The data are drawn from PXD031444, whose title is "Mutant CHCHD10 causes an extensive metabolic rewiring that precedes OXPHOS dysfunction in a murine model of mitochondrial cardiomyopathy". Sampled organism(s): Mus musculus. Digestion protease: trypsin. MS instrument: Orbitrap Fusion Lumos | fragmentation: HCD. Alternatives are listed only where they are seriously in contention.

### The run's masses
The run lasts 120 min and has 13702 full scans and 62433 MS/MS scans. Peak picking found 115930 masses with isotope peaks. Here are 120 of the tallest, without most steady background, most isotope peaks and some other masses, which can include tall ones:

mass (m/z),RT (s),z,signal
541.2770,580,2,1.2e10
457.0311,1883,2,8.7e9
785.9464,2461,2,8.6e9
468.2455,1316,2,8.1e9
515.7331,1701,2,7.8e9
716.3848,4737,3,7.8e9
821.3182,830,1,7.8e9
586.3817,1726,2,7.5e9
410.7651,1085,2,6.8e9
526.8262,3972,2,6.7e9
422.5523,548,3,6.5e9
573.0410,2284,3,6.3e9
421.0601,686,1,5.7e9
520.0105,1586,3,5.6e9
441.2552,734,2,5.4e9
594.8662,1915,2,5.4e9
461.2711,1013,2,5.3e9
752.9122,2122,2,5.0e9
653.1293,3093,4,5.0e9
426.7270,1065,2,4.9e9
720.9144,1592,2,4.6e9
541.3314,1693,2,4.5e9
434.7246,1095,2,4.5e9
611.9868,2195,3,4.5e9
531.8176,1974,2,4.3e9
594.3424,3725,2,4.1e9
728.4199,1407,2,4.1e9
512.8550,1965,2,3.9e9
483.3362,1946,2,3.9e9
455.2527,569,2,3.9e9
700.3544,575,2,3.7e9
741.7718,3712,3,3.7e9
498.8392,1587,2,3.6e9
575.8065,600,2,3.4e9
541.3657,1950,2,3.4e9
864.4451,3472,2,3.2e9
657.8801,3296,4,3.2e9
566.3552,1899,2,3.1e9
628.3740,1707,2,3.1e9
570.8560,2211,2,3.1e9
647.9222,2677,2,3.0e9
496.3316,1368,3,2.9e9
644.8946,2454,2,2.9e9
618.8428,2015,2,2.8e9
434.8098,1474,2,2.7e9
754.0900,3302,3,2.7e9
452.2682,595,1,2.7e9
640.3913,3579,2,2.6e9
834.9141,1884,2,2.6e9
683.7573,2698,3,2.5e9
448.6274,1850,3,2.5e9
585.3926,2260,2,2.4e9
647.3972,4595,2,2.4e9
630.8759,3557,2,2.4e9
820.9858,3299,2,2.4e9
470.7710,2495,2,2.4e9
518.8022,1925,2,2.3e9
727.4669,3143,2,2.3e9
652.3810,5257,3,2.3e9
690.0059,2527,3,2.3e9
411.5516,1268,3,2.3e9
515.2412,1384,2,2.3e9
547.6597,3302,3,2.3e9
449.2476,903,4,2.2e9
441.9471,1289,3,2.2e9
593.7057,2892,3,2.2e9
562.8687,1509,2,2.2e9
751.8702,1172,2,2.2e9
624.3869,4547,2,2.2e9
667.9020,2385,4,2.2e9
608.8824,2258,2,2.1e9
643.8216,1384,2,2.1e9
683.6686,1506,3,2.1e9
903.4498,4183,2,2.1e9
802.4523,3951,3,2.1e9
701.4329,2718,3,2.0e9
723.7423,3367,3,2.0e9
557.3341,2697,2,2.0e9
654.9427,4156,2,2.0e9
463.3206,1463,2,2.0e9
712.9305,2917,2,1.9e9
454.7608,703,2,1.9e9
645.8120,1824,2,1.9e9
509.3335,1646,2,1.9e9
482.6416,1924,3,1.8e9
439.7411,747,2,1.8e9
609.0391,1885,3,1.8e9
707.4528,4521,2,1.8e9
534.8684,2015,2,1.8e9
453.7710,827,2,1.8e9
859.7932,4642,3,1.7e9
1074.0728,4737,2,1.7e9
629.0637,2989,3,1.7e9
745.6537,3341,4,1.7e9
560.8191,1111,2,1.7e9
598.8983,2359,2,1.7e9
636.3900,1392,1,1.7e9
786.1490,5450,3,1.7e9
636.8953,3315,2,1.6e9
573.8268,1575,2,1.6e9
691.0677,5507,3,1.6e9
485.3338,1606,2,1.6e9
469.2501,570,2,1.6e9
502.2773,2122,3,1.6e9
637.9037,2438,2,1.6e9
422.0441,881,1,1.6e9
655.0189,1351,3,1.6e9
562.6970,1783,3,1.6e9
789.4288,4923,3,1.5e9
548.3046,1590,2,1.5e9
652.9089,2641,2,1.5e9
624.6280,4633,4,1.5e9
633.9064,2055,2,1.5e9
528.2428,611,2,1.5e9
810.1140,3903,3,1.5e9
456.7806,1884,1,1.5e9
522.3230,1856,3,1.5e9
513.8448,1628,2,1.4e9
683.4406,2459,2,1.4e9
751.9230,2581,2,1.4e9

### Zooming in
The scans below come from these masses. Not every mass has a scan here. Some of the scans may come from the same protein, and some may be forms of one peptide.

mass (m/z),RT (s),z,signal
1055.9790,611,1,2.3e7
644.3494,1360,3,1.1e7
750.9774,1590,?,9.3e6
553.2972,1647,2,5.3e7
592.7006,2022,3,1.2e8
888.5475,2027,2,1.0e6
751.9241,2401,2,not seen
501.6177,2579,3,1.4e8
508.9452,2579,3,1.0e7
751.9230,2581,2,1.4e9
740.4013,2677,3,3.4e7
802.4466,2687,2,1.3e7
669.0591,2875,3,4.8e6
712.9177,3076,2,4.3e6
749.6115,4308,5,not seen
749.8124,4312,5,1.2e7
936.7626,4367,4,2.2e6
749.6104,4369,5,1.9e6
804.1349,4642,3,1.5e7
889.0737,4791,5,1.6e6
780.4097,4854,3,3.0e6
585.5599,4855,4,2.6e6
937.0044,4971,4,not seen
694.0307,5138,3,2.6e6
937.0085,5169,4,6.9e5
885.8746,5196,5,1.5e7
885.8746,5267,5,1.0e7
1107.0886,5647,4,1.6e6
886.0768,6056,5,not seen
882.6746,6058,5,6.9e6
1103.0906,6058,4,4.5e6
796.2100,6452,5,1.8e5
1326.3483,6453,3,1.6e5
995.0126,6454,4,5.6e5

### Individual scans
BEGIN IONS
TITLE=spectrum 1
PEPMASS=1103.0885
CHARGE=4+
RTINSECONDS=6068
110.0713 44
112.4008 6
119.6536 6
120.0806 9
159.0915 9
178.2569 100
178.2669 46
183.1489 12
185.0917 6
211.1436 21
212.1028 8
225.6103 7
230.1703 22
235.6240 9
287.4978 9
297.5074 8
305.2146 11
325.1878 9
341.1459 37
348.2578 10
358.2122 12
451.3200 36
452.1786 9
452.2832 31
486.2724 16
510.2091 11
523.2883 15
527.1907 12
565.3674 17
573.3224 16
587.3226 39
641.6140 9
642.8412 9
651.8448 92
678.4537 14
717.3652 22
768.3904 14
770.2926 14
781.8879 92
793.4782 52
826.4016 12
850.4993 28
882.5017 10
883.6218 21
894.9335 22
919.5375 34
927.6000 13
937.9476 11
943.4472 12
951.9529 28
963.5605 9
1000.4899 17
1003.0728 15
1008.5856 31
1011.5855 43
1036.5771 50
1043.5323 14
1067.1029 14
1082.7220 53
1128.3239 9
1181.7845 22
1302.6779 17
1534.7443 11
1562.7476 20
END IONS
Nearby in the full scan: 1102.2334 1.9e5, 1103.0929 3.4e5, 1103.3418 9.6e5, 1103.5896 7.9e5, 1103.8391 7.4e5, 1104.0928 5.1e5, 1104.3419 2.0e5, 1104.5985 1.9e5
Plausible peptides:
1) (tmtpro)-FILDGWHEMEPENPLFQPSPSMNNLVAQK(tmtpro)K(tmtpro) - 0.99
Source protein: Hydroxyacyl-coenzyme A dehydrogenase, mitochondrial (Hadh, Q61425)
Peak annotations: 651.8448 b8²⁺; 781.8879 b10²⁺; 1082.7220 y4; 793.4782 b4; 1036.5771 b6; 110.0713 H immonium; 1011.5855 y13²⁺; 587.3226 b7²⁺; 341.1459 int. PEN; 451.3200 y1; 919.5375 y11²⁺; 1008.5856 a6; 452.2832 b1; 951.9529 b13²⁺; 850.4993 b5; 717.3652 b9²⁺; 894.9335 b12²⁺; 1181.7845 y5; 211.1436 int. PL; 883.6218 y2; 1000.4899 b14²⁺; 565.3674 b2; 1302.6779 b8; 486.2724 int. PLFQ; 1003.0728 y13-NH3²⁺; 678.4537 b3; 1067.1029 y14-NH3²⁺; 183.1489 int. PL-CO; 943.4472 b13-NH3²⁺; 358.2122 int. PLF; 527.1907 int. HEME; 305.2146 whole tag; 510.2091 int. GWHE; 120.0806 F immonium; 325.1878 int. NPL; 159.0915 W immonium; 642.8412 b8-H2O²⁺; 212.1028 int. NP; 185.0917 int. PS

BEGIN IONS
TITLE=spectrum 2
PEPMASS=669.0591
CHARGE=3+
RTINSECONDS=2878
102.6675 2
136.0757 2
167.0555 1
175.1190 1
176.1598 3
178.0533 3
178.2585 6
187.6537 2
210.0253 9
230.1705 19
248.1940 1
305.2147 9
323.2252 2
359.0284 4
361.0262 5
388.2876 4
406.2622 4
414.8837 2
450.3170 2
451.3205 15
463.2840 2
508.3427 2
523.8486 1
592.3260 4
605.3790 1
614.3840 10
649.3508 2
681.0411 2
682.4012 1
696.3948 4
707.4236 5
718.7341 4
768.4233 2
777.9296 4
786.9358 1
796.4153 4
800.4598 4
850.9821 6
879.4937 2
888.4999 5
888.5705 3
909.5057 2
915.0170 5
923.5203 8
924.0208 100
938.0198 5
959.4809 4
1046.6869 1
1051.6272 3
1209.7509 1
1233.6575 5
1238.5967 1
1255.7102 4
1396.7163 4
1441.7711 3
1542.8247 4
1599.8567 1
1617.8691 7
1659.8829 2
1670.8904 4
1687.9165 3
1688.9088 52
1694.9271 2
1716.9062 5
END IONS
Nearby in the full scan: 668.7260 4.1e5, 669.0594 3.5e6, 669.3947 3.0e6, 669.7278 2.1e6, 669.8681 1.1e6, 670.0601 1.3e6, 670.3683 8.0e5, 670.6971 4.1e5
Plausible peptides:
1) (tmtpro)-TGEGFYK(tmtpro)YK(tmtpro) - 0.99
Source protein: Hydroxyacyl-coenzyme A dehydrogenase, mitochondrial (Hadh, Q61425)
Peak annotations: 451.3205 y1; 614.3840 y2; 305.2147 whole tag; 707.4236 y6²⁺; 406.2622 b1; 592.3260 b3; 796.4153 b5; 696.3948 b7²⁺; 959.4809 b6; 777.9296 b8²⁺; 800.4598 y8²⁺; 768.4233 a5; 649.3508 b4; 136.0757 Y immonium; 463.2840 b2; 523.8486 y3²⁺; 605.3790 y4²⁺; 1046.6869 y3; 1209.7509 y4

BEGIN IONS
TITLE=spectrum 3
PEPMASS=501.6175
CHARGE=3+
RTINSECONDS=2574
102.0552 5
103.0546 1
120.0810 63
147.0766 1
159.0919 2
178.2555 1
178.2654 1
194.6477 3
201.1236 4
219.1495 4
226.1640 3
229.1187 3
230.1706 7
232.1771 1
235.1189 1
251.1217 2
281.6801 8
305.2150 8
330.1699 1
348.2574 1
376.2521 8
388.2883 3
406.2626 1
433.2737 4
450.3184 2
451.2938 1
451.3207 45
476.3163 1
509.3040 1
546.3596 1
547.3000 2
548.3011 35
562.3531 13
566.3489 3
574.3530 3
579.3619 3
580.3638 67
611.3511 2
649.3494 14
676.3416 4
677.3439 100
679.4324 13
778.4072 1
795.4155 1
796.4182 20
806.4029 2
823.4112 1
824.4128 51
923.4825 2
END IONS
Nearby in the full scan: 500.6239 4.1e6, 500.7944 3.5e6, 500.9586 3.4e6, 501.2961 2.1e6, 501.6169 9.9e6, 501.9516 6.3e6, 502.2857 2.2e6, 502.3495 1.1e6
Plausible peptides:
1) (tmtpro)-AGDEFVEK(tmtpro) - 0.99
Source protein: Hydroxyacyl-coenzyme A dehydrogenase, mitochondrial (Hadh, Q61425)
Peak annotations: 677.3439 b4; 580.3638 y2; 120.0810 F immonium; 824.4128 b5; 451.3207 y1; 548.3011 b3; 796.4182 a5; 649.3494 a4; 562.3531 y2-H2O; 679.4324 y3; 376.2521 b1; 305.2150 whole tag; 281.6801 y2-H2O²⁺; 102.0552 E immonium; 201.1236 int. VE-CO; 433.2737 b2; 226.1640 y1²⁺; 229.1187 int. VE; 806.4029 b5-H2O; 923.4825 b6; 348.2574 a1

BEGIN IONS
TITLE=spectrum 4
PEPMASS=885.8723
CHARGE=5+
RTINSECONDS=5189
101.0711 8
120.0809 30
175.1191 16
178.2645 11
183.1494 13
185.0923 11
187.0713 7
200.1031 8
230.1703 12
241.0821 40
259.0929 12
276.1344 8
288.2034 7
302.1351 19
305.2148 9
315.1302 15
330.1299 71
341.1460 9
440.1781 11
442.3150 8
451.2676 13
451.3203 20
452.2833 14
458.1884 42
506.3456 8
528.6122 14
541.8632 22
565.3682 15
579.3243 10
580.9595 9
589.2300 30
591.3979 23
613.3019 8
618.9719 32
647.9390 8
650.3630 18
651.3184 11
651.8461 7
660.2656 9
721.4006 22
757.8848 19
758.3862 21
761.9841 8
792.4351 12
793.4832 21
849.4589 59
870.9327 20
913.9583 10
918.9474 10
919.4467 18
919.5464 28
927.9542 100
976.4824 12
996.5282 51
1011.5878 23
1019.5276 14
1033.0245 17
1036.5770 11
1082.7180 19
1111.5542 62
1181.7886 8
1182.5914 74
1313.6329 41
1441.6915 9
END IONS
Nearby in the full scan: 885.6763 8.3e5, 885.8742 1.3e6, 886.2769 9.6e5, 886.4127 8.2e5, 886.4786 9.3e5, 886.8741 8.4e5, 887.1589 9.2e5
Relative to scan 1, this peptide measures about 16.00 Da heavier. The peaks in common include that scan's b4, b6, b8²⁺, y1, y4, y5, y11²⁺ and y13²⁺.
Plausible peptides:
1) (tmtpro)-FILDGWHEM(ox)EPENPLFQPSPSMNNLVAQK(tmtpro)K(tmtpro) - 0.90
Source protein: Hydroxyacyl-coenzyme A dehydrogenase, mitochondrial (Hadh, Q61425)
Peak annotations: 120.0809 F immonium; 919.5464 y11²⁺; 591.3979 y5²⁺; 1011.5878 y13²⁺; 541.8632 y4²⁺; 793.4832 b4; 451.3203 y1; 1082.7180 y4; 565.3682 b2; 452.2833 b1; 1036.5770 b6; 341.1460 int. PEN; 305.2148 whole tag; 1181.7886 y5; 761.9841 y8²⁺; 442.3150 y2²⁺; 101.0711 Q immonium; 647.9390 y6²⁺; 506.3456 y3²⁺; 651.8461 b8²⁺

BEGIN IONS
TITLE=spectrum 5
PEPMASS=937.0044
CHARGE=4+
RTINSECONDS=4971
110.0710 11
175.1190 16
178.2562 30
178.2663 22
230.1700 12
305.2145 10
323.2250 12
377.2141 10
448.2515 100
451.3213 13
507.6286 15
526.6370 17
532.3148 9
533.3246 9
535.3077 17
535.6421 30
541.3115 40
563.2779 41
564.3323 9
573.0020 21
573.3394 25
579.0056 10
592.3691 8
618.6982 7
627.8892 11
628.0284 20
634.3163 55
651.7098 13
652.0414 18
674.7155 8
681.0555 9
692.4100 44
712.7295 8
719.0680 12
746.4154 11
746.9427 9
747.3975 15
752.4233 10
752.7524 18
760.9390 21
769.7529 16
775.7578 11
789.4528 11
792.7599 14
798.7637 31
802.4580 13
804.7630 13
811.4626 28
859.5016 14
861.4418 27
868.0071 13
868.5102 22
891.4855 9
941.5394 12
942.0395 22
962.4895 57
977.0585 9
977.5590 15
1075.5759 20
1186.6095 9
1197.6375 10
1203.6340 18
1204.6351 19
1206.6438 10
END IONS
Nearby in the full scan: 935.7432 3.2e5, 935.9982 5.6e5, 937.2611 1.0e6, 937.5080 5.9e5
Plausible peptides:
1) (tmtpro)-LDK(tmtpro)FAAEHTIFASNTSSLQITNIAN(deam)ATTR - 0.99
Source protein: Hydroxyacyl-coenzyme A dehydrogenase, mitochondrial (Hadh, Q61425)
Peak annotations: 448.2515 y4; 962.4895 y9; 634.3163 y6; 692.4100 b7²⁺; 563.2779 y5; 541.3115 b9³⁺; 811.4626 b9²⁺; 861.4418 y8; 942.0395 b11²⁺ 13C; 868.5102 b10²⁺ 13C; 760.9390 b8²⁺; 628.0284 b11³⁺; 1075.5759 y10; 1204.6351 y11 13C; 1203.6340 y11; 652.0414 b12³⁺ 13C; 175.1190 y1; 747.3975 y7; 977.5590 b12²⁺ 13C; 507.6286 b8³⁺; 802.4580 b9-H2O²⁺; 868.0071 b10²⁺; 651.7098 b12³⁺; 941.5394 b11²⁺; 110.0710 H immonium; 627.8892 b6²⁺; 377.2141 y3; 1206.6438 b17-NH3²⁺; 579.0056 b10³⁺; 305.2145 whole tag; 1186.6095 y11-NH3; 977.0585 b12²⁺; 533.3246 b2; 592.3691 b5²⁺

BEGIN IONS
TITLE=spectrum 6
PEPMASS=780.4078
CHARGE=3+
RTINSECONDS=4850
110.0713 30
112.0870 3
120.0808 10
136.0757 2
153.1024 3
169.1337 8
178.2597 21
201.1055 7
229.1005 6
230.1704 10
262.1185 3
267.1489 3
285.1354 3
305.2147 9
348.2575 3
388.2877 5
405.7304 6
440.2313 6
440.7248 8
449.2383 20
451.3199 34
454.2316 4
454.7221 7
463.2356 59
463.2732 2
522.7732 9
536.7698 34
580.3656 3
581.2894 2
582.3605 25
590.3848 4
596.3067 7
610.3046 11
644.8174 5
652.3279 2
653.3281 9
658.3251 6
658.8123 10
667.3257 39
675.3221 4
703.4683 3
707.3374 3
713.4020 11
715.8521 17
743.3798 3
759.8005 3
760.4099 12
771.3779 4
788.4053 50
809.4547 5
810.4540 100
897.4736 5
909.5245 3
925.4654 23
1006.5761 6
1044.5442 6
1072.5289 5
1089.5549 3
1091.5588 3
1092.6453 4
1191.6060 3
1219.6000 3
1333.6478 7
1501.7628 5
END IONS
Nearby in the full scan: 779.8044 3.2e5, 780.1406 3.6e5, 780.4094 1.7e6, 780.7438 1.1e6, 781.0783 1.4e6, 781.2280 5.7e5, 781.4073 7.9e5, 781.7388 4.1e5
Plausible peptides:
1) QDRFAGLHFFNPVPMMK(tmtpro) - 0.99
Source protein: Hydroxyacyl-coenzyme A dehydrogenase, mitochondrial (Hadh, Q61425)
Peak annotations: 810.4540 y4; 463.2356 b8²⁺; 788.4053 b7; 667.3257 b11²⁺; 536.7698 b9²⁺; 451.3199 y1; 110.0713 H immonium; 582.3605 y2; 925.4654 b8; 715.8521 b12²⁺; 760.4099 a7; 713.4020 y3; 610.3046 b10²⁺; 658.8123 b11-NH3²⁺; 120.0808 F immonium; 305.2147 whole tag; 1333.6478 b11; 201.1055 int. PM-CO; 454.7221 b8-NH3²⁺; 405.7304 y4²⁺; 229.1005 int. PM; 1044.5442 a9; 1006.5761 y6; 658.3251 b11-H2O²⁺; 897.4736 a8; 1072.5289 b9; 675.3221 b6; 771.3779 b7-NH3; 454.2316 b8-H2O²⁺; 1191.6060 a10; 262.1185 int. FN; 1219.6000 b10; 707.3374 b12-NH3²⁺; 285.1354 int. HF; 909.5245 y5; 112.0870 R-NH3 immonium

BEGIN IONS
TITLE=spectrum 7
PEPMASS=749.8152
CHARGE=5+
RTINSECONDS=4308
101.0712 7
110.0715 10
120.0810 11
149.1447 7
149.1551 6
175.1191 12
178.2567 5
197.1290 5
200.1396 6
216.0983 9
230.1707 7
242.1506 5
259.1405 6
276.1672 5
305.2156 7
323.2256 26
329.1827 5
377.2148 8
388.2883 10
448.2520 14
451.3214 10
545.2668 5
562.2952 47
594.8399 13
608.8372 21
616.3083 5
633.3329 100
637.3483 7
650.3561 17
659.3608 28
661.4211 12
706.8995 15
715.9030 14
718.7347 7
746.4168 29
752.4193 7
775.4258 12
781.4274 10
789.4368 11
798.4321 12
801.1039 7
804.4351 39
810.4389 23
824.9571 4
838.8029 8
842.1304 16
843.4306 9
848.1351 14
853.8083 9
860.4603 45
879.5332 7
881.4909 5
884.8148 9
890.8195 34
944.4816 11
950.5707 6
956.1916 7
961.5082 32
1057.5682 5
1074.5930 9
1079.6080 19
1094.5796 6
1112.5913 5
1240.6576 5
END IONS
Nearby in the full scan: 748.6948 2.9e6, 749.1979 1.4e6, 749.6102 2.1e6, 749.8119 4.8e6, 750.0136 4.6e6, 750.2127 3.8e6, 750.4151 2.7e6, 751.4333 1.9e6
Plausible peptides:
1) (tmtpro)-LDK(tmtpro)FAAEHTIFASNTSSLQITNIANATTR selected as M+1 - 0.95
Source protein: Hydroxyacyl-coenzyme A dehydrogenase, mitochondrial (Hadh, Q61425)
Peak annotations: 633.3329 y6; 562.2952 y5; 860.4603 y8; 890.8195 b19³⁺; 961.5082 y9; 746.4168 y7; 810.4389 b17³⁺; 848.1351 b18³⁺; 448.2520 y4; 175.1191 y1; 120.0810 F immonium; 944.4816 y9-NH3; 781.4274 b16³⁺; 110.0715 H immonium; 1074.5930 y10; 216.0983 int. NT; 843.4306 y8-NH3; 377.2148 y3; 752.4193 b15³⁺; 101.0712 Q immonium; 718.7347 b14³⁺; 305.2156 whole tag; 259.1405 y2-NH3; 1057.5682 y10-NH3; 276.1672 y2; 242.1506 int. LQ; 545.2668 y5-NH3; 1112.5913 y21²⁺; 329.1827 int. SLQ; 616.3083 y6-NH3

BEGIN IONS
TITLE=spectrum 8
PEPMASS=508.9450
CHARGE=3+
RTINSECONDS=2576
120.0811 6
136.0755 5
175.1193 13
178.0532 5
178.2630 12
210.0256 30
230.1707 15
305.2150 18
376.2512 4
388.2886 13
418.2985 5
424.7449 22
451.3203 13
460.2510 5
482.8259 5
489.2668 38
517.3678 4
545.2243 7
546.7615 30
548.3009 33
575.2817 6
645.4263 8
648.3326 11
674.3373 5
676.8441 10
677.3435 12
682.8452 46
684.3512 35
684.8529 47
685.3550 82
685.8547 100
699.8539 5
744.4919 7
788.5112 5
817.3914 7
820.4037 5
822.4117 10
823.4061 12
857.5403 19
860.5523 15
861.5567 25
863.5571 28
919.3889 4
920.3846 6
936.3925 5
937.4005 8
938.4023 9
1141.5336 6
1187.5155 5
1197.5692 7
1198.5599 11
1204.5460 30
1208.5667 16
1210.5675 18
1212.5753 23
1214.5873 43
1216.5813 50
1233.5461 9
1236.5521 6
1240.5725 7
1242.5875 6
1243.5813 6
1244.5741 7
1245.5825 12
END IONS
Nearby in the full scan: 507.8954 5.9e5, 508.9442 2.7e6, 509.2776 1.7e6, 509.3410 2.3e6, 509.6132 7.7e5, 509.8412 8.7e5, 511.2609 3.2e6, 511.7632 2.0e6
Plausible peptides: none found

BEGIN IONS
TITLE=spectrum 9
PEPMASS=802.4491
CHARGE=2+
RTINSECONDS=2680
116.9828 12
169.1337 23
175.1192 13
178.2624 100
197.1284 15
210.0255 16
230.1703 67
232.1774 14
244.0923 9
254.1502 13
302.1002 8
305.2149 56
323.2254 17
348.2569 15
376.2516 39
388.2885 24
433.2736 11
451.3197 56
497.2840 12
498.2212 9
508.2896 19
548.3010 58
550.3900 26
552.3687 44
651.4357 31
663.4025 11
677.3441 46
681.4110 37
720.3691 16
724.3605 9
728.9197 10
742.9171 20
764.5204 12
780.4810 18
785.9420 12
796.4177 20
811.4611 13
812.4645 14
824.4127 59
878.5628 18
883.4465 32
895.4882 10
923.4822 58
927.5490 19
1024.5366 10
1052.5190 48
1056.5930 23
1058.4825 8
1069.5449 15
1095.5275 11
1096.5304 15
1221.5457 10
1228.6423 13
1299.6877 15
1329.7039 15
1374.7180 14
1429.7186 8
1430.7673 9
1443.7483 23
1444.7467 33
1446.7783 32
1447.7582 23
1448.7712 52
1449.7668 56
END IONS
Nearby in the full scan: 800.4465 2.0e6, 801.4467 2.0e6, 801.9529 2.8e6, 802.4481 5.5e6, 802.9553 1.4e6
Against scan 3, this peptide measures about 101.05 Da heavier. Recurring here: that scan's b1, b2, b3, b4, b5 and b6. Shifted by that mass: scan 3's y1 to 552.3687 (y2 here), y2 to 681.4110 (y3 here), y3 to 780.4810 (y4 here).
Plausible peptides:
1) (tmtpro)-AGDEFVEK(tmtpro)T - 0.99
Source protein: Hydroxyacyl-coenzyme A dehydrogenase, mitochondrial (Hadh, Q61425)
Peak annotations: 824.4127 b5; 548.3010 b3; 923.4822 b6; 305.2149 whole tag; 1052.5190 b7; 677.3441 b4; 552.3687 y2; 376.2516 b1; 681.4110 y3; 1056.5930 y6; 742.9171 b8²⁺; 796.4177 a5; 927.5490 y5; 780.4810 y4; 348.2569 a1; 1228.6423 y8; 433.2736 b2; 663.4025 y3-H2O; 895.4882 a6; 302.1002 int. GDE

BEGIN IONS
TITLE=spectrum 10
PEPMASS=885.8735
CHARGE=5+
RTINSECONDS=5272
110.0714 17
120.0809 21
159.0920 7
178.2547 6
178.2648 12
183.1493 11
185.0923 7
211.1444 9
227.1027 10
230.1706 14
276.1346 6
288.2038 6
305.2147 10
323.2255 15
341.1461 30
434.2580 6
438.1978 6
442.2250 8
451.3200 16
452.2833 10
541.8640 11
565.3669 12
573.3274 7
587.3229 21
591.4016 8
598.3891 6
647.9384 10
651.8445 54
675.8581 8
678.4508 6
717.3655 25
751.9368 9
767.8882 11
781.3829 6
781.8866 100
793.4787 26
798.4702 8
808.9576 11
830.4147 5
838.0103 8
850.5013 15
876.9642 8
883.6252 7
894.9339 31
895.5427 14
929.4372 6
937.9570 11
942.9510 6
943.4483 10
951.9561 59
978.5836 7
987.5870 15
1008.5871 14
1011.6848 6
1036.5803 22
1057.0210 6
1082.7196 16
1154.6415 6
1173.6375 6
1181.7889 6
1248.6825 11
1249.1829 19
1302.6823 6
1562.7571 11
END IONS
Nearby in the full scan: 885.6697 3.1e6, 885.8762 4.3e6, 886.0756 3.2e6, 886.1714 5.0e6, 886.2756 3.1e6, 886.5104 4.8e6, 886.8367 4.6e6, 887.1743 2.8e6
The same precursor as scan 4. A modification may sit on another residue here, which would move the fragments between the two sites. Shared peaks include that scan's b6, b8²⁺, y1, y4, y4²⁺, y5, y5²⁺ and y6²⁺.
Plausible peptides:
1) (tmtpro)-FILDGWHEMEPENPLFQPSPSM(ox)NNLVAQK(tmtpro)K(tmtpro) - 0.99
Source protein: Hydroxyacyl-coenzyme A dehydrogenase, mitochondrial (Hadh, Q61425)
Peak annotations: 781.8866 b10²⁺; 951.9561 b13²⁺; 651.8445 b8²⁺; 894.9339 b12²⁺; 341.1461 int. PEN; 793.4787 b4; 717.3655 b9²⁺; 1036.5803 b6; 120.0809 F immonium; 587.3229 b7²⁺; 110.0714 H immonium; 451.3200 y1; 1082.7196 y4; 850.5013 b5; 1008.5871 a6; 565.3669 b2; 183.1493 int. PL-CO; 1562.7571 b10; 541.8640 y4²⁺; 647.9384 y6²⁺; 452.2833 b1; 227.1027 int. EP; 305.2147 whole tag; 943.4483 b13-NH3²⁺; 211.1444 int. PL; 591.4016 y5²⁺; 883.6252 y2; 159.0920 W immonium; 185.0923 int. PS; 1173.6375 b7; 276.1346 int. FQ; 942.9510 b13-H2O²⁺; 1181.7889 y5; 1057.0210 b15²⁺; 438.1978 int. PENP; 1302.6823 b8; 1011.6848 y3; 678.4508 b3; 830.4147 b11²⁺

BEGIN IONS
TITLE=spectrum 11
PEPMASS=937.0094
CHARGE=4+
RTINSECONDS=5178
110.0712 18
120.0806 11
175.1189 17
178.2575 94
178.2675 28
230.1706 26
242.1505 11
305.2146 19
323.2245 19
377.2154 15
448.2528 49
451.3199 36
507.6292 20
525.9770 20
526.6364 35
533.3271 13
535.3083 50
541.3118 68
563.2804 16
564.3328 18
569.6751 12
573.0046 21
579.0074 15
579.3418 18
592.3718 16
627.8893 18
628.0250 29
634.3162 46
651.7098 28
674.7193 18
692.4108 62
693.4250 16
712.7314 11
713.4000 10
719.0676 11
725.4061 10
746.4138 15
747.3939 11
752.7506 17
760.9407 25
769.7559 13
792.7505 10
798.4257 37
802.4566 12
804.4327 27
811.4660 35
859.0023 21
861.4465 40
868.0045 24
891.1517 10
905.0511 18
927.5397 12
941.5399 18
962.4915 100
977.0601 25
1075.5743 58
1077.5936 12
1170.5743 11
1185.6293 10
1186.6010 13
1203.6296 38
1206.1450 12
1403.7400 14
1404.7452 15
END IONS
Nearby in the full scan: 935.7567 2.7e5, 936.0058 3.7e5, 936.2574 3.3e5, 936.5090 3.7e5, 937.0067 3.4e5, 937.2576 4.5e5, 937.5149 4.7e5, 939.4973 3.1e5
Same precursor as scan 5, but 3 min later. The peaks in common include scan 5's y4, y5, y6, y7, y8, y9, y10 and y11.
Plausible peptides:
1) (tmtpro)-LDK(tmtpro)FAAEHTIFASNTSSLQITNIAN(deam)ATTR - 0.99
Source protein: Hydroxyacyl-coenzyme A dehydrogenase, mitochondrial (Hadh, Q61425)
Peak annotations: 962.4915 y9; 541.3118 b9³⁺; 692.4108 b7²⁺; 1075.5743 y10; 448.2528 y4; 634.3162 y6; 861.4465 y8; 1203.6296 y11; 811.4660 b9²⁺; 628.0250 b11³⁺; 651.7098 b12³⁺; 760.9407 b8²⁺; 977.0601 b12²⁺; 868.0045 b10²⁺; 859.0023 b10-H2O²⁺; 507.6292 b8³⁺; 305.2146 whole tag; 941.5399 b11²⁺; 579.3418 b10³⁺ 13C; 110.0712 H immonium; 627.8893 b6²⁺; 175.1189 y1; 592.3718 b5²⁺; 563.2804 y5; 579.0074 b10³⁺; 1404.7452 y13 13C; 377.2154 y3; 1403.7400 y13; 1186.6010 y11-NH3; 533.3271 b2; 1077.5936 b14²⁺; 802.4566 b9-H2O²⁺; 1206.1450 b17-H2O²⁺; 242.1505 int. LQ; 747.3939 y7; 120.0806 F immonium; 1185.6293 y11-H2O

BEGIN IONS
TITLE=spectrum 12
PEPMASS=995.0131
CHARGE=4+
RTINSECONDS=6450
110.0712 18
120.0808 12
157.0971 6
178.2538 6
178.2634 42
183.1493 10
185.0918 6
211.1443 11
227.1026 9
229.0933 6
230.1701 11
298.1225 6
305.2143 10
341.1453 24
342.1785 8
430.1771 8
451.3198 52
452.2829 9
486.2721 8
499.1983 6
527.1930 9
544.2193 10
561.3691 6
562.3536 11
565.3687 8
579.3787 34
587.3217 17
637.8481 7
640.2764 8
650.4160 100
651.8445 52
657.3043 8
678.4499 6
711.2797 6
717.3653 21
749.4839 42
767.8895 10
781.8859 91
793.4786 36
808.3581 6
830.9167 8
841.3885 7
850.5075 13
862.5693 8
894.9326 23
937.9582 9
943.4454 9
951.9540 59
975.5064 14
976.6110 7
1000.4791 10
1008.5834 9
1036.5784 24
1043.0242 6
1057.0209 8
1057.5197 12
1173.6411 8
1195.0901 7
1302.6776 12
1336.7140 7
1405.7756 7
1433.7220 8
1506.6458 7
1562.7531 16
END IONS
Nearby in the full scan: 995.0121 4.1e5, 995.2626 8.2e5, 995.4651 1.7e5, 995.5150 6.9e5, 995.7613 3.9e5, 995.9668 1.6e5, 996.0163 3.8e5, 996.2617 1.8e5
Compared with scan 1, the neutral mass is about 432.30 Da lighter. The peaks in common include scan 1's b8, b8²⁺, b9²⁺, b10²⁺, b12²⁺, b13²⁺, b14²⁺ and y1. Shifted by that mass: that scan's y4 to 650.4160 (y3 here), y5 to 749.4839 (y4 here).
Plausible peptides:
1) (tmtpro)-FILDGWHEMEPENPLFQPSPSMNNLVAQK(tmtpro) - 0.99
Source protein: Hydroxyacyl-coenzyme A dehydrogenase, mitochondrial (Hadh, Q61425)
Peak annotations: 650.4160 y3; 781.8859 b10²⁺; 951.9540 b13²⁺; 651.8445 b8²⁺; 451.3198 y1; 749.4839 y4; 793.4786 b4; 579.3787 y2; 1036.5784 b6; 341.1453 int. PEN; 894.9326 b12²⁺; 717.3653 b9²⁺; 110.0712 H immonium; 587.3217 b7²⁺; 1562.7531 b10; 850.5075 b5; 1057.5197 b15²⁺ 13C; 120.0808 F immonium; 1302.6776 b8; 211.1443 int. PL; 562.3536 y2-NH3; 183.1493 int. PL-CO; 1000.4791 b14²⁺; 544.2193 int. PSMNN; 305.2143 whole tag; 1008.5834 a6; 943.4454 b13-NH3²⁺; 527.1930 int. HEME; 452.2829 b1; 227.1026 int. EP; 1173.6411 b7; 862.5693 y5; 1057.0209 b15²⁺; 1433.7220 b9; 565.3687 b2; 430.1771 int. PSMN; 657.3043 int. PSMNNL; 486.2721 int. PLFQ; 342.1785 int. NNL; 1405.7756 y10; 976.6110 y6; 678.4499 b3; 157.0971 int. PS-CO; 185.0918 int. PS; 229.0933 int. NN; 561.3691 y2-H2O

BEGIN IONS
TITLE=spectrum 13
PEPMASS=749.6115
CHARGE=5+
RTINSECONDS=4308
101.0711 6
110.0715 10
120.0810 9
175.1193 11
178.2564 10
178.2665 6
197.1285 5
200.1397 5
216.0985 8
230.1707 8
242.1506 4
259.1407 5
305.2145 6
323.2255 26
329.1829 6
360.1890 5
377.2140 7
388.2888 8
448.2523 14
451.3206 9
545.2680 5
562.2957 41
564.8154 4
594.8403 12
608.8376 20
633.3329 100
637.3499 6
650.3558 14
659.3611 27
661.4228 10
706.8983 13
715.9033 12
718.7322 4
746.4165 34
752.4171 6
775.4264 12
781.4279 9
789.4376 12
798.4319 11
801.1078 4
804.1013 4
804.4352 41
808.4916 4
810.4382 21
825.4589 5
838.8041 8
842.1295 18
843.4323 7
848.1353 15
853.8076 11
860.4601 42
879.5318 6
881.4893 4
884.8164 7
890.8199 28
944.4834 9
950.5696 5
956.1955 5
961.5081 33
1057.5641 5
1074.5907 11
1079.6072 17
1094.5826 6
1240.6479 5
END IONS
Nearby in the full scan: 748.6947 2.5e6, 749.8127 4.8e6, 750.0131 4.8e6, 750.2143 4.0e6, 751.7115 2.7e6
Compared with scan 5, the neutral mass is about 0.97 Da lighter. Recurring here: that scan's y1, y3 and y4. Shifted by that mass: that scan's y7 to 746.4165, y8 to 860.4601, y9 to 961.5081, y10 to 1074.5907.
Plausible peptides:
1) (tmtpro)-LDK(tmtpro)FAAEHTIFASNTSSLQITNIANATTR - 0.99
Source protein: Hydroxyacyl-coenzyme A dehydrogenase, mitochondrial (Hadh, Q61425)
Peak annotations: 633.3329 y6; 860.4601 y8; 562.2957 y5; 746.4165 y7; 961.5081 y9; 890.8199 b19³⁺; 810.4382 b17³⁺; 848.1353 b18³⁺; 448.2523 y4; 175.1193 y1; 1074.5907 y10; 110.0715 H immonium; 944.4834 y9-NH3; 120.0810 F immonium; 781.4279 b16³⁺; 216.0985 int. NT; 377.2140 y3; 843.4323 y8-NH3; 101.0711 Q immonium; 329.1829 int. SLQ; 752.4171 b15³⁺; 305.2145 whole tag; 545.2680 y5-NH3; 259.1407 y2-NH3; 1057.5641 y10-NH3; 360.1890 y3-NH3; 242.1506 int. LQ; 718.7322 b14³⁺

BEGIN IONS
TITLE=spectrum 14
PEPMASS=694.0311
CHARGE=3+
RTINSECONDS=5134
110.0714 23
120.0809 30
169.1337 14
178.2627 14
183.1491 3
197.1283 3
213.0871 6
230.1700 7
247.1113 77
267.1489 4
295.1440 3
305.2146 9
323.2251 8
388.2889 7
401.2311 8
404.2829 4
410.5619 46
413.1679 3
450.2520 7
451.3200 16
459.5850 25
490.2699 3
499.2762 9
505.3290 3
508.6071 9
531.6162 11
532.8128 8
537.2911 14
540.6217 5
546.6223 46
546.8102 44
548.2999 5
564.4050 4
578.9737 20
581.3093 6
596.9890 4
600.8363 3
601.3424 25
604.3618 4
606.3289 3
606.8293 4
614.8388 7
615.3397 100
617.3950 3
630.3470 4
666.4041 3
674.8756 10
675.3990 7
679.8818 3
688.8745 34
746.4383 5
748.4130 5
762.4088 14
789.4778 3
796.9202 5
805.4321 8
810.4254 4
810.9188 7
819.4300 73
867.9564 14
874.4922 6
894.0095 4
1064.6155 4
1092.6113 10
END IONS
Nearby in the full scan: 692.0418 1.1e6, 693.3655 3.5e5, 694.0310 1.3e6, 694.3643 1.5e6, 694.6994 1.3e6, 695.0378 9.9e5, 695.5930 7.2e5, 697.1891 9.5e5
Plausible peptides:
1) (tmtpro)-QDRFAGLHFFNPVPM - 0.99
Source protein: Hydroxyacyl-coenzyme A dehydrogenase, mitochondrial (Hadh, Q61425)
Peak annotations: 615.3397 b8²⁺; 247.1113 y2; 819.4300 b11²⁺; 546.8102 b7²⁺; 688.8745 b9²⁺; 120.0809 F immonium; 110.0714 H immonium; 169.1337 int. PV-CO; 867.9564 b12²⁺; 762.4088 b10²⁺; 1092.6113 b7; 305.2146 whole tag; 810.9188 b11-NH3²⁺; 548.2999 b2; 606.8293 b8-NH3²⁺; 1064.6155 a7; 810.4254 b11-H2O²⁺; 267.1489 int. FF-CO; 490.2699 b6²⁺; 606.3289 b8-H2O²⁺; 197.1283 int. PV; 295.1440 int. FF

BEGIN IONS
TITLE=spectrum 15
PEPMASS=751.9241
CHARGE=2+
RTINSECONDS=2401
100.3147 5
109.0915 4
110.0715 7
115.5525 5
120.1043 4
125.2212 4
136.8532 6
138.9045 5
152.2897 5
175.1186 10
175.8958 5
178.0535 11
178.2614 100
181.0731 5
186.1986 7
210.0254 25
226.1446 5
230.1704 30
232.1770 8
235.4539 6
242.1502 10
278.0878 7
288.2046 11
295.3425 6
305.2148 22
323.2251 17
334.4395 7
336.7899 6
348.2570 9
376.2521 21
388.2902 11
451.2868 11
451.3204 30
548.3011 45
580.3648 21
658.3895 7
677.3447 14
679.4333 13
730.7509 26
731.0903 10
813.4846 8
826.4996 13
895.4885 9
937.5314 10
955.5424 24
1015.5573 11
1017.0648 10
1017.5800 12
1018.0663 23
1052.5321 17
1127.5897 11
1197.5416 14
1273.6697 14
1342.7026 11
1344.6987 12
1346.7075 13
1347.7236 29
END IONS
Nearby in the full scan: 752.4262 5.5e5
Same neutral mass as scan 3, in a different charge state, but 3 min earlier. Recurring here: that scan's b1, b3, b4, y1, y2 and y3.
Plausible peptides:
1) (tmtpro)-AGDEFVEK(tmtpro) - 0.99
Source protein: Hydroxyacyl-coenzyme A dehydrogenase, mitochondrial (Hadh, Q61425)
Peak annotations: 548.3011 b3; 451.3204 y1; 955.5424 y5; 305.2148 whole tag; 580.3648 y2; 376.2521 b1; 1052.5321 b7; 677.3447 b4; 679.4333 y3; 826.4996 y4; 1127.5897 y7; 937.5314 y5-H2O; 348.2570 a1

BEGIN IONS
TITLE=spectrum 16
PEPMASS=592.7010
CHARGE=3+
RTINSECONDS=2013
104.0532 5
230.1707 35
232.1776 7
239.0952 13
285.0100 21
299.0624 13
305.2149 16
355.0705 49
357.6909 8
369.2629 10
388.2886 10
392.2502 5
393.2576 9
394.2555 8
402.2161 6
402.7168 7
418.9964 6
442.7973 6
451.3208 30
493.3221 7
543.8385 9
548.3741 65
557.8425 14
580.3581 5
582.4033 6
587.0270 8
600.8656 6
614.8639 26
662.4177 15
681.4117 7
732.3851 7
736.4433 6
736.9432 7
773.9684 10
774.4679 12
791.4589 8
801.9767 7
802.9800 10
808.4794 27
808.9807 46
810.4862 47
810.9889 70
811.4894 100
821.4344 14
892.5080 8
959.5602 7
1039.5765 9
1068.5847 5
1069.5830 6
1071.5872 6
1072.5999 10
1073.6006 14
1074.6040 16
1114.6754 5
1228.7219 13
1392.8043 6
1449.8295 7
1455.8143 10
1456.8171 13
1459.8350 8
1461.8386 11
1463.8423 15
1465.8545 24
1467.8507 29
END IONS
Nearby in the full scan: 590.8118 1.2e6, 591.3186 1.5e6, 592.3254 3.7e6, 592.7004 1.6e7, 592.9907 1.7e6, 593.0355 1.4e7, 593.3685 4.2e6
Plausible peptides:
1) (tmtpro)-K(tmtpro)FTENPK(tmtpro) - 0.99
Source protein: Hydroxyacyl-coenzyme A dehydrogenase, mitochondrial (Hadh, Q61425)
Peak annotations: 548.3741 y2; 451.3208 y1; 614.8639 b5²⁺; 305.2149 whole tag; 662.4177 y3; 557.8425 b4²⁺; 1228.7219 b5; 369.2629 b1²⁺; 1039.5765 y6; 892.5080 y5; 791.4589 y4; 587.0270 parent-NH3³⁺; 493.3221 b3²⁺; 442.7973 b2²⁺; 1114.6754 b4

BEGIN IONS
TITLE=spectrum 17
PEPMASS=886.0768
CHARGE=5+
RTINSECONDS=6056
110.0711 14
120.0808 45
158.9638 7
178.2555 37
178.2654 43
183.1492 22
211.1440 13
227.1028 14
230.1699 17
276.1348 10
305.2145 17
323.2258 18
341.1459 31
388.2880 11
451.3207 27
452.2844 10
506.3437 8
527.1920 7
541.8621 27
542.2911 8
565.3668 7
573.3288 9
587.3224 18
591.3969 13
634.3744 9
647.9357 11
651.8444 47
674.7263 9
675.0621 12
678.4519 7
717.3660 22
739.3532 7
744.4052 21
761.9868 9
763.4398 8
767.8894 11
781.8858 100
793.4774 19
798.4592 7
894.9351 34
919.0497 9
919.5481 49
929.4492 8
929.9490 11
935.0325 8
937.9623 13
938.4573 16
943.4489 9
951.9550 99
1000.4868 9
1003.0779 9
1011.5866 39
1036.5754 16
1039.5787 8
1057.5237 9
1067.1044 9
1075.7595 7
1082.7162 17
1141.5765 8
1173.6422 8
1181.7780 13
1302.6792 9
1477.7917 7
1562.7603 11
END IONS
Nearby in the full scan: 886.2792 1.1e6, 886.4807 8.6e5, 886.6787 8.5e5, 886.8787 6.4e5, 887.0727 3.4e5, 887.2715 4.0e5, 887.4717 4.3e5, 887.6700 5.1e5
Plausible peptides:
1) (tmtpro)-FILDGWHEMEPENP(ox)LFQPSPSMNNLVAQK(tmtpro)K(tmtpro) selected as M+1 - 0.75
2) (tmtpro)-FILDGWHEMEPENPLFQP(ox)SPSMNNLVAQK(tmtpro)K(tmtpro) selected as M+1 - 0.10
3) (tmtpro)-FILDGWHEMEPENPLFQPSPSM(ox)NNLVAQK(tmtpro)K(tmtpro) selected as M+1 - 0.05
These differ only in where the modification sits.
Source protein: Hydroxyacyl-coenzyme A dehydrogenase, mitochondrial (Hadh, Q61425)
Peak annotations (top candidate): 781.8858 b10²⁺; 951.9550 b13²⁺; 919.5481 y11²⁺; 651.8444 b8²⁺; 120.0808 F immonium; 1011.5866 y13²⁺; 894.9351 b12²⁺; 341.1459 int. PEN; 451.3207 y1; 541.8621 y4²⁺; 717.3660 b9²⁺; 793.4774 b4; 587.3224 b7²⁺; 1082.7162 y4; 305.2145 whole tag; 1036.5754 b6; 110.0711 H immonium; 227.1028 int. EP; 591.3969 y5²⁺; 1181.7780 y5; 675.0621 y13³⁺ 13C; 1562.7603 b10; 647.9357 y6²⁺; 276.1348 int. FQ; 452.2844 b1; 761.9868 y8²⁺; 1067.1044 y14-NH3²⁺; 1003.0779 y13-NH3²⁺; 943.4489 b13-NH3²⁺; 1302.6792 b8; 674.7263 y13³⁺; 1173.6422 b7; 506.3437 y3²⁺; 527.1920 int. HEME; 565.3668 b2; 678.4519 b3

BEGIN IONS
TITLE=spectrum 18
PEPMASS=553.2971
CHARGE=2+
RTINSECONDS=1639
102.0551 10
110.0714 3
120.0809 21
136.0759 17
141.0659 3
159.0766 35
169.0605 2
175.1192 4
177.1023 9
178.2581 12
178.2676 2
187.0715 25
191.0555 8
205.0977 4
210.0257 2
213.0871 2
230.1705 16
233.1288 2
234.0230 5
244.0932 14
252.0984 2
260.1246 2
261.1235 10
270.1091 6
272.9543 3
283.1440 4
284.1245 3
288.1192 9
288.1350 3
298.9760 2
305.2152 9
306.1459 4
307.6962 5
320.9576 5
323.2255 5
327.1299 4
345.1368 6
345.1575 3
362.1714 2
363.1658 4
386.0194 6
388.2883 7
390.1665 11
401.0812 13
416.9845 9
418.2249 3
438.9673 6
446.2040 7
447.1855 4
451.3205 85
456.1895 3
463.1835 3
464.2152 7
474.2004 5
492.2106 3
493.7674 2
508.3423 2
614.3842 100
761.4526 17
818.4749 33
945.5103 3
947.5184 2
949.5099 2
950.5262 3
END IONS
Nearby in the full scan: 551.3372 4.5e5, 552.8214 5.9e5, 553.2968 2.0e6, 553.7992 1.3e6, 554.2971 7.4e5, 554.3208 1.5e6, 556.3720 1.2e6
Plausible peptides:
1) TGEGFYK(tmtpro) - 0.95
Source protein: Hydroxyacyl-coenzyme A dehydrogenase, mitochondrial (Hadh, Q61425)
Peak annotations: 614.3842 y2; 451.3205 y1; 159.0766 b2; 818.4749 y4; 187.0715 int. GE; 120.0809 F immonium; 136.0759 Y immonium; 761.4526 y3; 244.0932 int. GEG; 102.0551 E immonium; 305.2152 whole tag; 288.1192 b3; 177.1023 int. GF-CO; 464.2152 a5; 270.1091 b3-H2O; 345.1368 b4; 474.2004 b5-H2O; 327.1299 b4-H2O; 205.0977 int. GF; 141.0659 b2-H2O; 492.2106 b5; 947.5184 y5; 493.7674 y6-H2O²⁺; 169.0605 int. GE-H2O; 260.1246 a3

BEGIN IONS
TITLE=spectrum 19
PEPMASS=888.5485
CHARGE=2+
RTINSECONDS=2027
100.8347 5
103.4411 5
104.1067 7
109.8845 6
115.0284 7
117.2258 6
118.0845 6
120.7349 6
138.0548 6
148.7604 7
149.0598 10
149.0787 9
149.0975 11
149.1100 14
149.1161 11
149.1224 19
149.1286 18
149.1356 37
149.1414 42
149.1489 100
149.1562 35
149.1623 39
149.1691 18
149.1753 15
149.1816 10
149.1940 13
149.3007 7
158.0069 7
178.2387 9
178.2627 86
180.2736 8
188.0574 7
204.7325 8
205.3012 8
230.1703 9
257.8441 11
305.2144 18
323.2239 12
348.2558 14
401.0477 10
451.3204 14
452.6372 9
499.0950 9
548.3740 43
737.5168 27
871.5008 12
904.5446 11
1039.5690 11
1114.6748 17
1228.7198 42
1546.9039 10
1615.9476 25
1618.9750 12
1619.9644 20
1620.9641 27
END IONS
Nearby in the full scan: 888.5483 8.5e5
Same neutral mass as scan 16, at another charge and at about the same time. The peaks in common include scan 16's b4, b5, y1, y2 and y6.
Plausible peptides:
1) (tmtpro)-K(tmtpro)FTENPK(tmtpro) - 0.90
Source protein: Hydroxyacyl-coenzyme A dehydrogenase, mitochondrial (Hadh, Q61425)
Peak annotations: 548.3740 y2; 1228.7198 b5; 737.5168 b1; 305.2144 whole tag; 1114.6748 b4; 451.3204 y1; 1039.5690 y6

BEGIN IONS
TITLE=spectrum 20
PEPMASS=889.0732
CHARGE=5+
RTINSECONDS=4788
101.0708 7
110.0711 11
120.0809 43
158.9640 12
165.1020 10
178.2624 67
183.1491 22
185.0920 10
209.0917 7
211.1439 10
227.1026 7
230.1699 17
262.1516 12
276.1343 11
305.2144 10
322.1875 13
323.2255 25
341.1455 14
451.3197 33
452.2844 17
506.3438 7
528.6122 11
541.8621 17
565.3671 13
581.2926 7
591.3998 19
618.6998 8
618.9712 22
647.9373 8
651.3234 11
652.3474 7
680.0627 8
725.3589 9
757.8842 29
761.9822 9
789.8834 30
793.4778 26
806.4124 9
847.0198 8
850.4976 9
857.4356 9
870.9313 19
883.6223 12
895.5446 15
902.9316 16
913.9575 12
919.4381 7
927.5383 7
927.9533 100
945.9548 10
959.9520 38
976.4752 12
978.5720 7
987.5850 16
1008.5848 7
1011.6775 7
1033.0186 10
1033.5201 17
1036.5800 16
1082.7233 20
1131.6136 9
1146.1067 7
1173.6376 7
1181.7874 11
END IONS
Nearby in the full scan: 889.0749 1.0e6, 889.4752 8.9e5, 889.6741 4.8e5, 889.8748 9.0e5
Compared with scan 10, this peptide measures about 16.00 Da heavier. Recurring here: that scan's y1, y2, y3, y4, y4²⁺, y5, y5²⁺ and y6²⁺. Shifted by that mass, divided by the ion's charge: scan 10's b9²⁺ to 725.3589, b10²⁺ to 789.8834, b12²⁺ to 902.9316, b13²⁺ to 959.9520.
Plausible peptides:
1) (tmtpro)-FILDGWHEM(ox)EPENPLFQPSPSM(ox)NNLVAQK(tmtpro)K(tmtpro) - 0.99
Source protein: Hydroxyacyl-coenzyme A dehydrogenase, mitochondrial (Hadh, Q61425)
Peak annotations: 120.0809 F immonium; 959.9520 b13²⁺; 451.3197 y1; 789.8834 b10²⁺; 793.4778 b4; 1082.7233 y4; 591.3998 y5²⁺; 541.8621 y4²⁺; 452.2844 b1; 902.9316 b12²⁺; 1036.5800 b6; 895.5446 y11-CH4SO²⁺; 341.1455 int. PEN; 565.3671 b2; 883.6223 y2; 1181.7874 y5; 110.0711 H immonium; 305.2144 whole tag; 761.9822 y8²⁺; 850.4976 b5; 725.3589 b9²⁺; 618.6998 y11³⁺; 647.9373 y6²⁺; 680.0627 y13³⁺; 927.5383 y11²⁺; 101.0708 Q immonium; 506.3438 y3²⁺; 1008.5848 a6; 1011.6775 y3; 1173.6376 b7

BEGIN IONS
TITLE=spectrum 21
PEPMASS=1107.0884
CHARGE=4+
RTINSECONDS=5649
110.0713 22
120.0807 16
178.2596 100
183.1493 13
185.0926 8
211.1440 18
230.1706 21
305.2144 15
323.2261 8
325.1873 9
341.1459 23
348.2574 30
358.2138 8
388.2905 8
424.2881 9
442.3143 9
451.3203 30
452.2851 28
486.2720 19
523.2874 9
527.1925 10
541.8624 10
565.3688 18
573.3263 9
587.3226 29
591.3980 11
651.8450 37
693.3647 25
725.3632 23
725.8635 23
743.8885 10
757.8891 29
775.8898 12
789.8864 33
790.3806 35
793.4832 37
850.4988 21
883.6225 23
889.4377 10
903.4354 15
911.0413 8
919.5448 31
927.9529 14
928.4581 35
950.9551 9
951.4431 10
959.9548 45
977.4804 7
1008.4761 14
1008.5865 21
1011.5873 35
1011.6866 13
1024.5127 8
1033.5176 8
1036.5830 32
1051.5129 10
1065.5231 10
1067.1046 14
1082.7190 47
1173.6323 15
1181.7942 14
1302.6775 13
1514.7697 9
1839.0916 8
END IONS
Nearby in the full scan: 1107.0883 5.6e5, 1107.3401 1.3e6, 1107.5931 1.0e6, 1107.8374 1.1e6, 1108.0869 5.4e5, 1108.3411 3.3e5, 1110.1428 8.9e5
Same neutral mass as scan 4, at another charge, but 8 min later. The peaks in common include scan 4's y1, y2²⁺, y4, y4²⁺, y5, y5²⁺, y11²⁺ and y13²⁺.
Plausible peptides:
1) (tmtpro)-FILDGWHEM(ox)EPENPLFQPSPSMNNLVAQK(tmtpro)K(tmtpro) - 0.99
Source protein: Hydroxyacyl-coenzyme A dehydrogenase, mitochondrial (Hadh, Q61425)
Peak annotations: 1082.7190 y4; 959.9548 b13²⁺; 651.8450 b8²⁺; 793.4832 b4; 1011.5873 y13²⁺; 789.8864 b10²⁺; 1036.5830 b6; 919.5448 y11²⁺; 451.3203 y1; 587.3226 b7²⁺; 452.2851 b1; 725.8635 b9²⁺ 13C; 725.3632 b9²⁺; 883.6225 y2; 341.1459 int. PEN; 110.0713 H immonium; 850.4988 b5; 1008.5865 a6; 486.2720 int. PLFQ; 565.3688 b2; 211.1440 int. PL; 120.0807 F immonium; 305.2144 whole tag; 1173.6323 b7; 1181.7942 y5; 1067.1046 y14-NH3²⁺; 1008.4761 b14²⁺; 1011.6866 y3; 1302.6775 b8; 183.1493 int. PL-CO; 591.3980 y5²⁺; 541.8624 y4²⁺; 951.4431 b13-NH3²⁺; 325.1873 int. NPL; 1514.7697 b10-CH4SO; 442.3143 y2²⁺; 424.2881 a1; 950.9551 b13-H2O²⁺; 911.0413 y11-NH3²⁺; 358.2138 int. PLF; 185.0926 int. PS

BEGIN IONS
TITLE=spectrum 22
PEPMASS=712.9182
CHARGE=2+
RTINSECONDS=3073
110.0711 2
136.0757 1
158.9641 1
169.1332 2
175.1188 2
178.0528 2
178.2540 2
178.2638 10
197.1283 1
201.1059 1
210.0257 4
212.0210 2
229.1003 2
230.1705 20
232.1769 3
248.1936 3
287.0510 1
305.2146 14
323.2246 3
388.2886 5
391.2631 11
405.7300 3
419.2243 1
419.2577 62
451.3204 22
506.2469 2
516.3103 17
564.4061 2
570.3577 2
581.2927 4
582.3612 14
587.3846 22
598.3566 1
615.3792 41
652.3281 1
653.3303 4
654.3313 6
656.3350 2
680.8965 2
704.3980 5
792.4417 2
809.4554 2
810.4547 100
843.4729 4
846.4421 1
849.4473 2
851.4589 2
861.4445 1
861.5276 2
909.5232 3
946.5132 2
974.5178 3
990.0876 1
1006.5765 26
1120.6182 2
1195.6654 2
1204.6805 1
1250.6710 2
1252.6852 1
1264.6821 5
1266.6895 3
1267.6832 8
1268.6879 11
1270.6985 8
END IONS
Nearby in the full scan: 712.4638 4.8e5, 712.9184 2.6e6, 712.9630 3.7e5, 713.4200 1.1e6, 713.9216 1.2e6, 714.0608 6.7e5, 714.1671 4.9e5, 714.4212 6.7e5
Against scan 6, this peptide measures about 914.38 Da lighter. The peaks in common include scan 6's y1, y2, y4, y4²⁺, y5 and y6. Shifted by that mass: that scan's b11 to 419.2577 (b1 here).
Plausible peptides:
1) (tmtpro)-NPVPMMK(tmtpro) - 0.95
Source protein: Hydroxyacyl-coenzyme A dehydrogenase, mitochondrial (Hadh, Q61425)
Peak annotations: 810.4547 y4; 419.2577 b1; 615.3792 b3; 1006.5765 y6; 587.3846 a3; 451.3204 y1; 516.3103 b2; 305.2146 whole tag; 582.3612 y2; 391.2631 a1; 704.3980 parent-NH3²⁺; 843.4729 b5; 909.5232 y5; 405.7300 y4²⁺; 974.5178 b6; 229.1003 int. PM; 169.1332 int. PV-CO; 792.4417 y4-H2O; 946.5132 a6; 598.3566 b3-NH3; 197.1283 int. PV; 201.1059 int. PM-CO

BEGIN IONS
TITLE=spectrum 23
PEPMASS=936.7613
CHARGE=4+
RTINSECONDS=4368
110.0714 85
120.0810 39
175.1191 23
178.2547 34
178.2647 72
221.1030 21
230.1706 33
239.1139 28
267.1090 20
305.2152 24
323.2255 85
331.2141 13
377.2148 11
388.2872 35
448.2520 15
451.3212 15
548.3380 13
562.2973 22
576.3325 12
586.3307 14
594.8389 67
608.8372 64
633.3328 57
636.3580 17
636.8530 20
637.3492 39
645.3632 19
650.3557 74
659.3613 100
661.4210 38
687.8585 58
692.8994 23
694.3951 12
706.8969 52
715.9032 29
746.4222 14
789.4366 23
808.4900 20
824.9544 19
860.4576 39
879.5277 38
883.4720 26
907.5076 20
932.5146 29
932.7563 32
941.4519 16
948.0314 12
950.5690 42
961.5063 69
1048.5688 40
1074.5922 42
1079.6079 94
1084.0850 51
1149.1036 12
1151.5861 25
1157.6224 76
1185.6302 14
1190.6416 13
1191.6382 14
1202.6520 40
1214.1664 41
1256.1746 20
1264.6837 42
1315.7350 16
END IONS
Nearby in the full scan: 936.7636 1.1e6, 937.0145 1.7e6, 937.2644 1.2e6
Same neutral mass as scan 13, in a different charge state. Shared peaks include scan 13's y3, y4, y5, y6, y7, y8, y9 and y10.
Plausible peptides:
1) (tmtpro)-LDK(tmtpro)FAAEHTIFASNTSSLQITNIANATTR - 0.90
Source protein: Hydroxyacyl-coenzyme A dehydrogenase, mitochondrial (Hadh, Q61425)
Peak annotations: 110.0714 H immonium; 961.5063 y9; 633.3328 y6; 1074.5922 y10; 1202.6520 y11; 120.0810 F immonium; 860.4576 y8; 305.2152 whole tag; 175.1191 y1; 562.2973 y5; 1315.7350 y12; 448.2520 y4; 1185.6302 y11-NH3; 746.4222 y7; 1190.6416 b28³⁺; 548.3380 b4-NH3²⁺; 377.2148 y3

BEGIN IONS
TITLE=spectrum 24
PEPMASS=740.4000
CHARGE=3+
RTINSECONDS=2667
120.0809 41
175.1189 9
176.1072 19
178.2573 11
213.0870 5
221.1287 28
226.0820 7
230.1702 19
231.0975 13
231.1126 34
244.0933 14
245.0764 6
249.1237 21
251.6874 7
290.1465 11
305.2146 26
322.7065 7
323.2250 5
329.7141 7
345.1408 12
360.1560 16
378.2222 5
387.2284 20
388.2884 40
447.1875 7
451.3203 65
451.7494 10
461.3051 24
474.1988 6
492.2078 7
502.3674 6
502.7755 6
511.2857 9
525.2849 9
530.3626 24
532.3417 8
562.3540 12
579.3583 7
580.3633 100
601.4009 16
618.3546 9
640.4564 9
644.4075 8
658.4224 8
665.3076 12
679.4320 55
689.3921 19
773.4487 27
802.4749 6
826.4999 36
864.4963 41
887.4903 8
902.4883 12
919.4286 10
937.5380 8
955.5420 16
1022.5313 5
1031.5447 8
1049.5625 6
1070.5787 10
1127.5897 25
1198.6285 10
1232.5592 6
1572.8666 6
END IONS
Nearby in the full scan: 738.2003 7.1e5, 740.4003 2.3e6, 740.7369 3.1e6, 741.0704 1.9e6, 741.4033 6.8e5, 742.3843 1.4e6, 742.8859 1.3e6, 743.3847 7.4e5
Relative to scan 15, this peptide measures about 716.34 Da heavier. Recurring here: scan 15's y1, y2, y3, y4, y5 and y7.
Plausible peptides:
1) FTENPK(tmtpro)AGDEFVEK(tmtpro) - 0.99
Source protein: Hydroxyacyl-coenzyme A dehydrogenase, mitochondrial (Hadh, Q61425)
Peak annotations: 580.3633 y2; 451.3203 y1; 679.4320 y3; 864.4963 y10²⁺; 120.0809 F immonium; 826.4999 y4; 231.1126 b2-H2O; 221.1287 a2; 773.4487 int. ENPK(tmtpro); 305.2146 whole tag; 1127.5897 y7; 530.3626 int. PK(tmtpro); 249.1237 b2; 601.4009 int. PK(tmtpro)A; 360.1560 b3-H2O; 955.5420 y5; 244.0933 int. EN; 231.0975 int. TE; 345.1408 int. TEN; 562.3540 y2-H2O; 902.4883 int. PK(tmtpro)AGDE; 1198.6285 y8; 1070.5787 y6; 511.2857 b6²⁺; 658.4224 int. PK(tmtpro)AG; 937.5380 y5-H2O; 644.4075 int. NPK(tmtpro); 226.0820 int. EN-H2O; 492.2078 b4; 245.0764 int. DE; 474.1988 b4-H2O; 502.3674 int. PK(tmtpro)-CO; 502.7755 b6-NH3²⁺; 213.0870 int. TE-H2O

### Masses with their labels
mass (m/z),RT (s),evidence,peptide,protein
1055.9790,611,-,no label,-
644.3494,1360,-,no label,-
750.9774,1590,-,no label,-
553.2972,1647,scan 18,TGEGFYK(tmtpro),Hadh
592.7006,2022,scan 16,(tmtpro)-K(tmtpro)FTENPK(tmtpro),Hadh
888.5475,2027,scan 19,(tmtpro)-K(tmtpro)FTENPK(tmtpro),Hadh
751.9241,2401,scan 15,(tmtpro)-AGDEFVEK(tmtpro),Hadh
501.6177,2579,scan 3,(tmtpro)-AGDEFVEK(tmtpro),Hadh
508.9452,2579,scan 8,no label,-
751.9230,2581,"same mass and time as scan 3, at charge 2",(tmtpro)-AGDEFVEK(tmtpro),Hadh
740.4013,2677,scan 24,FTENPK(tmtpro)AGDEFVEK(tmtpro),Hadh
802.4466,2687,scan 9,(tmtpro)-AGDEFVEK(tmtpro)T,Hadh
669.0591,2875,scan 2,(tmtpro)-TGEGFYK(tmtpro)YK(tmtpro),Hadh
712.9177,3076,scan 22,(tmtpro)-NPVPMMK(tmtpro),Hadh
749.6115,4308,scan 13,(tmtpro)-LDK(tmtpro)FAAEHTIFASNTSSLQITNIANATTR,Hadh
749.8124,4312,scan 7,(tmtpro)-LDK(tmtpro)FAAEHTIFASNTSSLQITNIANATTR selected as M+1,Hadh
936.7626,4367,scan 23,(tmtpro)-LDK(tmtpro)FAAEHTIFASNTSSLQITNIANATTR,Hadh
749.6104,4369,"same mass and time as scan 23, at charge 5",(tmtpro)-LDK(tmtpro)FAAEHTIFASNTSSLQITNIANATTR,Hadh
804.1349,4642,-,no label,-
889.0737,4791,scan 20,(tmtpro)-FILDGWHEM(ox)EPENPLFQPSPSM(ox)NNLVAQK(tmtpro)K(tmtpro),Hadh
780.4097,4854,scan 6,QDRFAGLHFFNPVPMMK(tmtpro),Hadh
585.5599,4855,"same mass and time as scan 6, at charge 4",QDRFAGLHFFNPVPMMK(tmtpro),Hadh
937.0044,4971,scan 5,(tmtpro)-LDK(tmtpro)FAAEHTIFASNTSSLQITNIAN(deam)ATTR,Hadh
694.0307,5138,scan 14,(tmtpro)-QDRFAGLHFFNPVPM,Hadh
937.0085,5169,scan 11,(tmtpro)-LDK(tmtpro)FAAEHTIFASNTSSLQITNIAN(deam)ATTR,Hadh
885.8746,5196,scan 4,(tmtpro)-FILDGWHEM(ox)EPENPLFQPSPSMNNLVAQK(tmtpro)K(tmtpro),Hadh
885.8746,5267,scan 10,(tmtpro)-FILDGWHEMEPENPLFQPSPSM(ox)NNLVAQK(tmtpro)K(tmtpro),Hadh
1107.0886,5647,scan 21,(tmtpro)-FILDGWHEM(ox)EPENPLFQPSPSMNNLVAQK(tmtpro)K(tmtpro),Hadh
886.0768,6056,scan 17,(tmtpro)-FILDGWHEMEPENP(ox)LFQPSPSMNNLVAQK(tmtpro)K(tmtpro) selected as M+1 (site uncertain),Hadh
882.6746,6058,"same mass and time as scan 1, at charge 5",(tmtpro)-FILDGWHEMEPENPLFQPSPSMNNLVAQK(tmtpro)K(tmtpro),Hadh
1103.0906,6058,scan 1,(tmtpro)-FILDGWHEMEPENPLFQPSPSMNNLVAQK(tmtpro)K(tmtpro),Hadh
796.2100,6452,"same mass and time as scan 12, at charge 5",(tmtpro)-FILDGWHEMEPENPLFQPSPSMNNLVAQK(tmtpro),Hadh
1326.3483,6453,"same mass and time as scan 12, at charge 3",(tmtpro)-FILDGWHEMEPENPLFQPSPSMNNLVAQK(tmtpro),Hadh
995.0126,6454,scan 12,(tmtpro)-FILDGWHEMEPENPLFQPSPSMNNLVAQK(tmtpro),Hadh

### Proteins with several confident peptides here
- Scans 1, 2, 3, 4, 5, 6, 7, 9, 10, 11, 12, 13, 14, 15, 16, 17, 18, 19, 20, 21, 22, 23 and 24: 12 peptides of Hydroxyacyl-coenzyme A dehydrogenase, mitochondrial (Hadh, Q61425). These scans cover residues 81-96, 134-179, 272-301 and 306-314 of its 314 residues.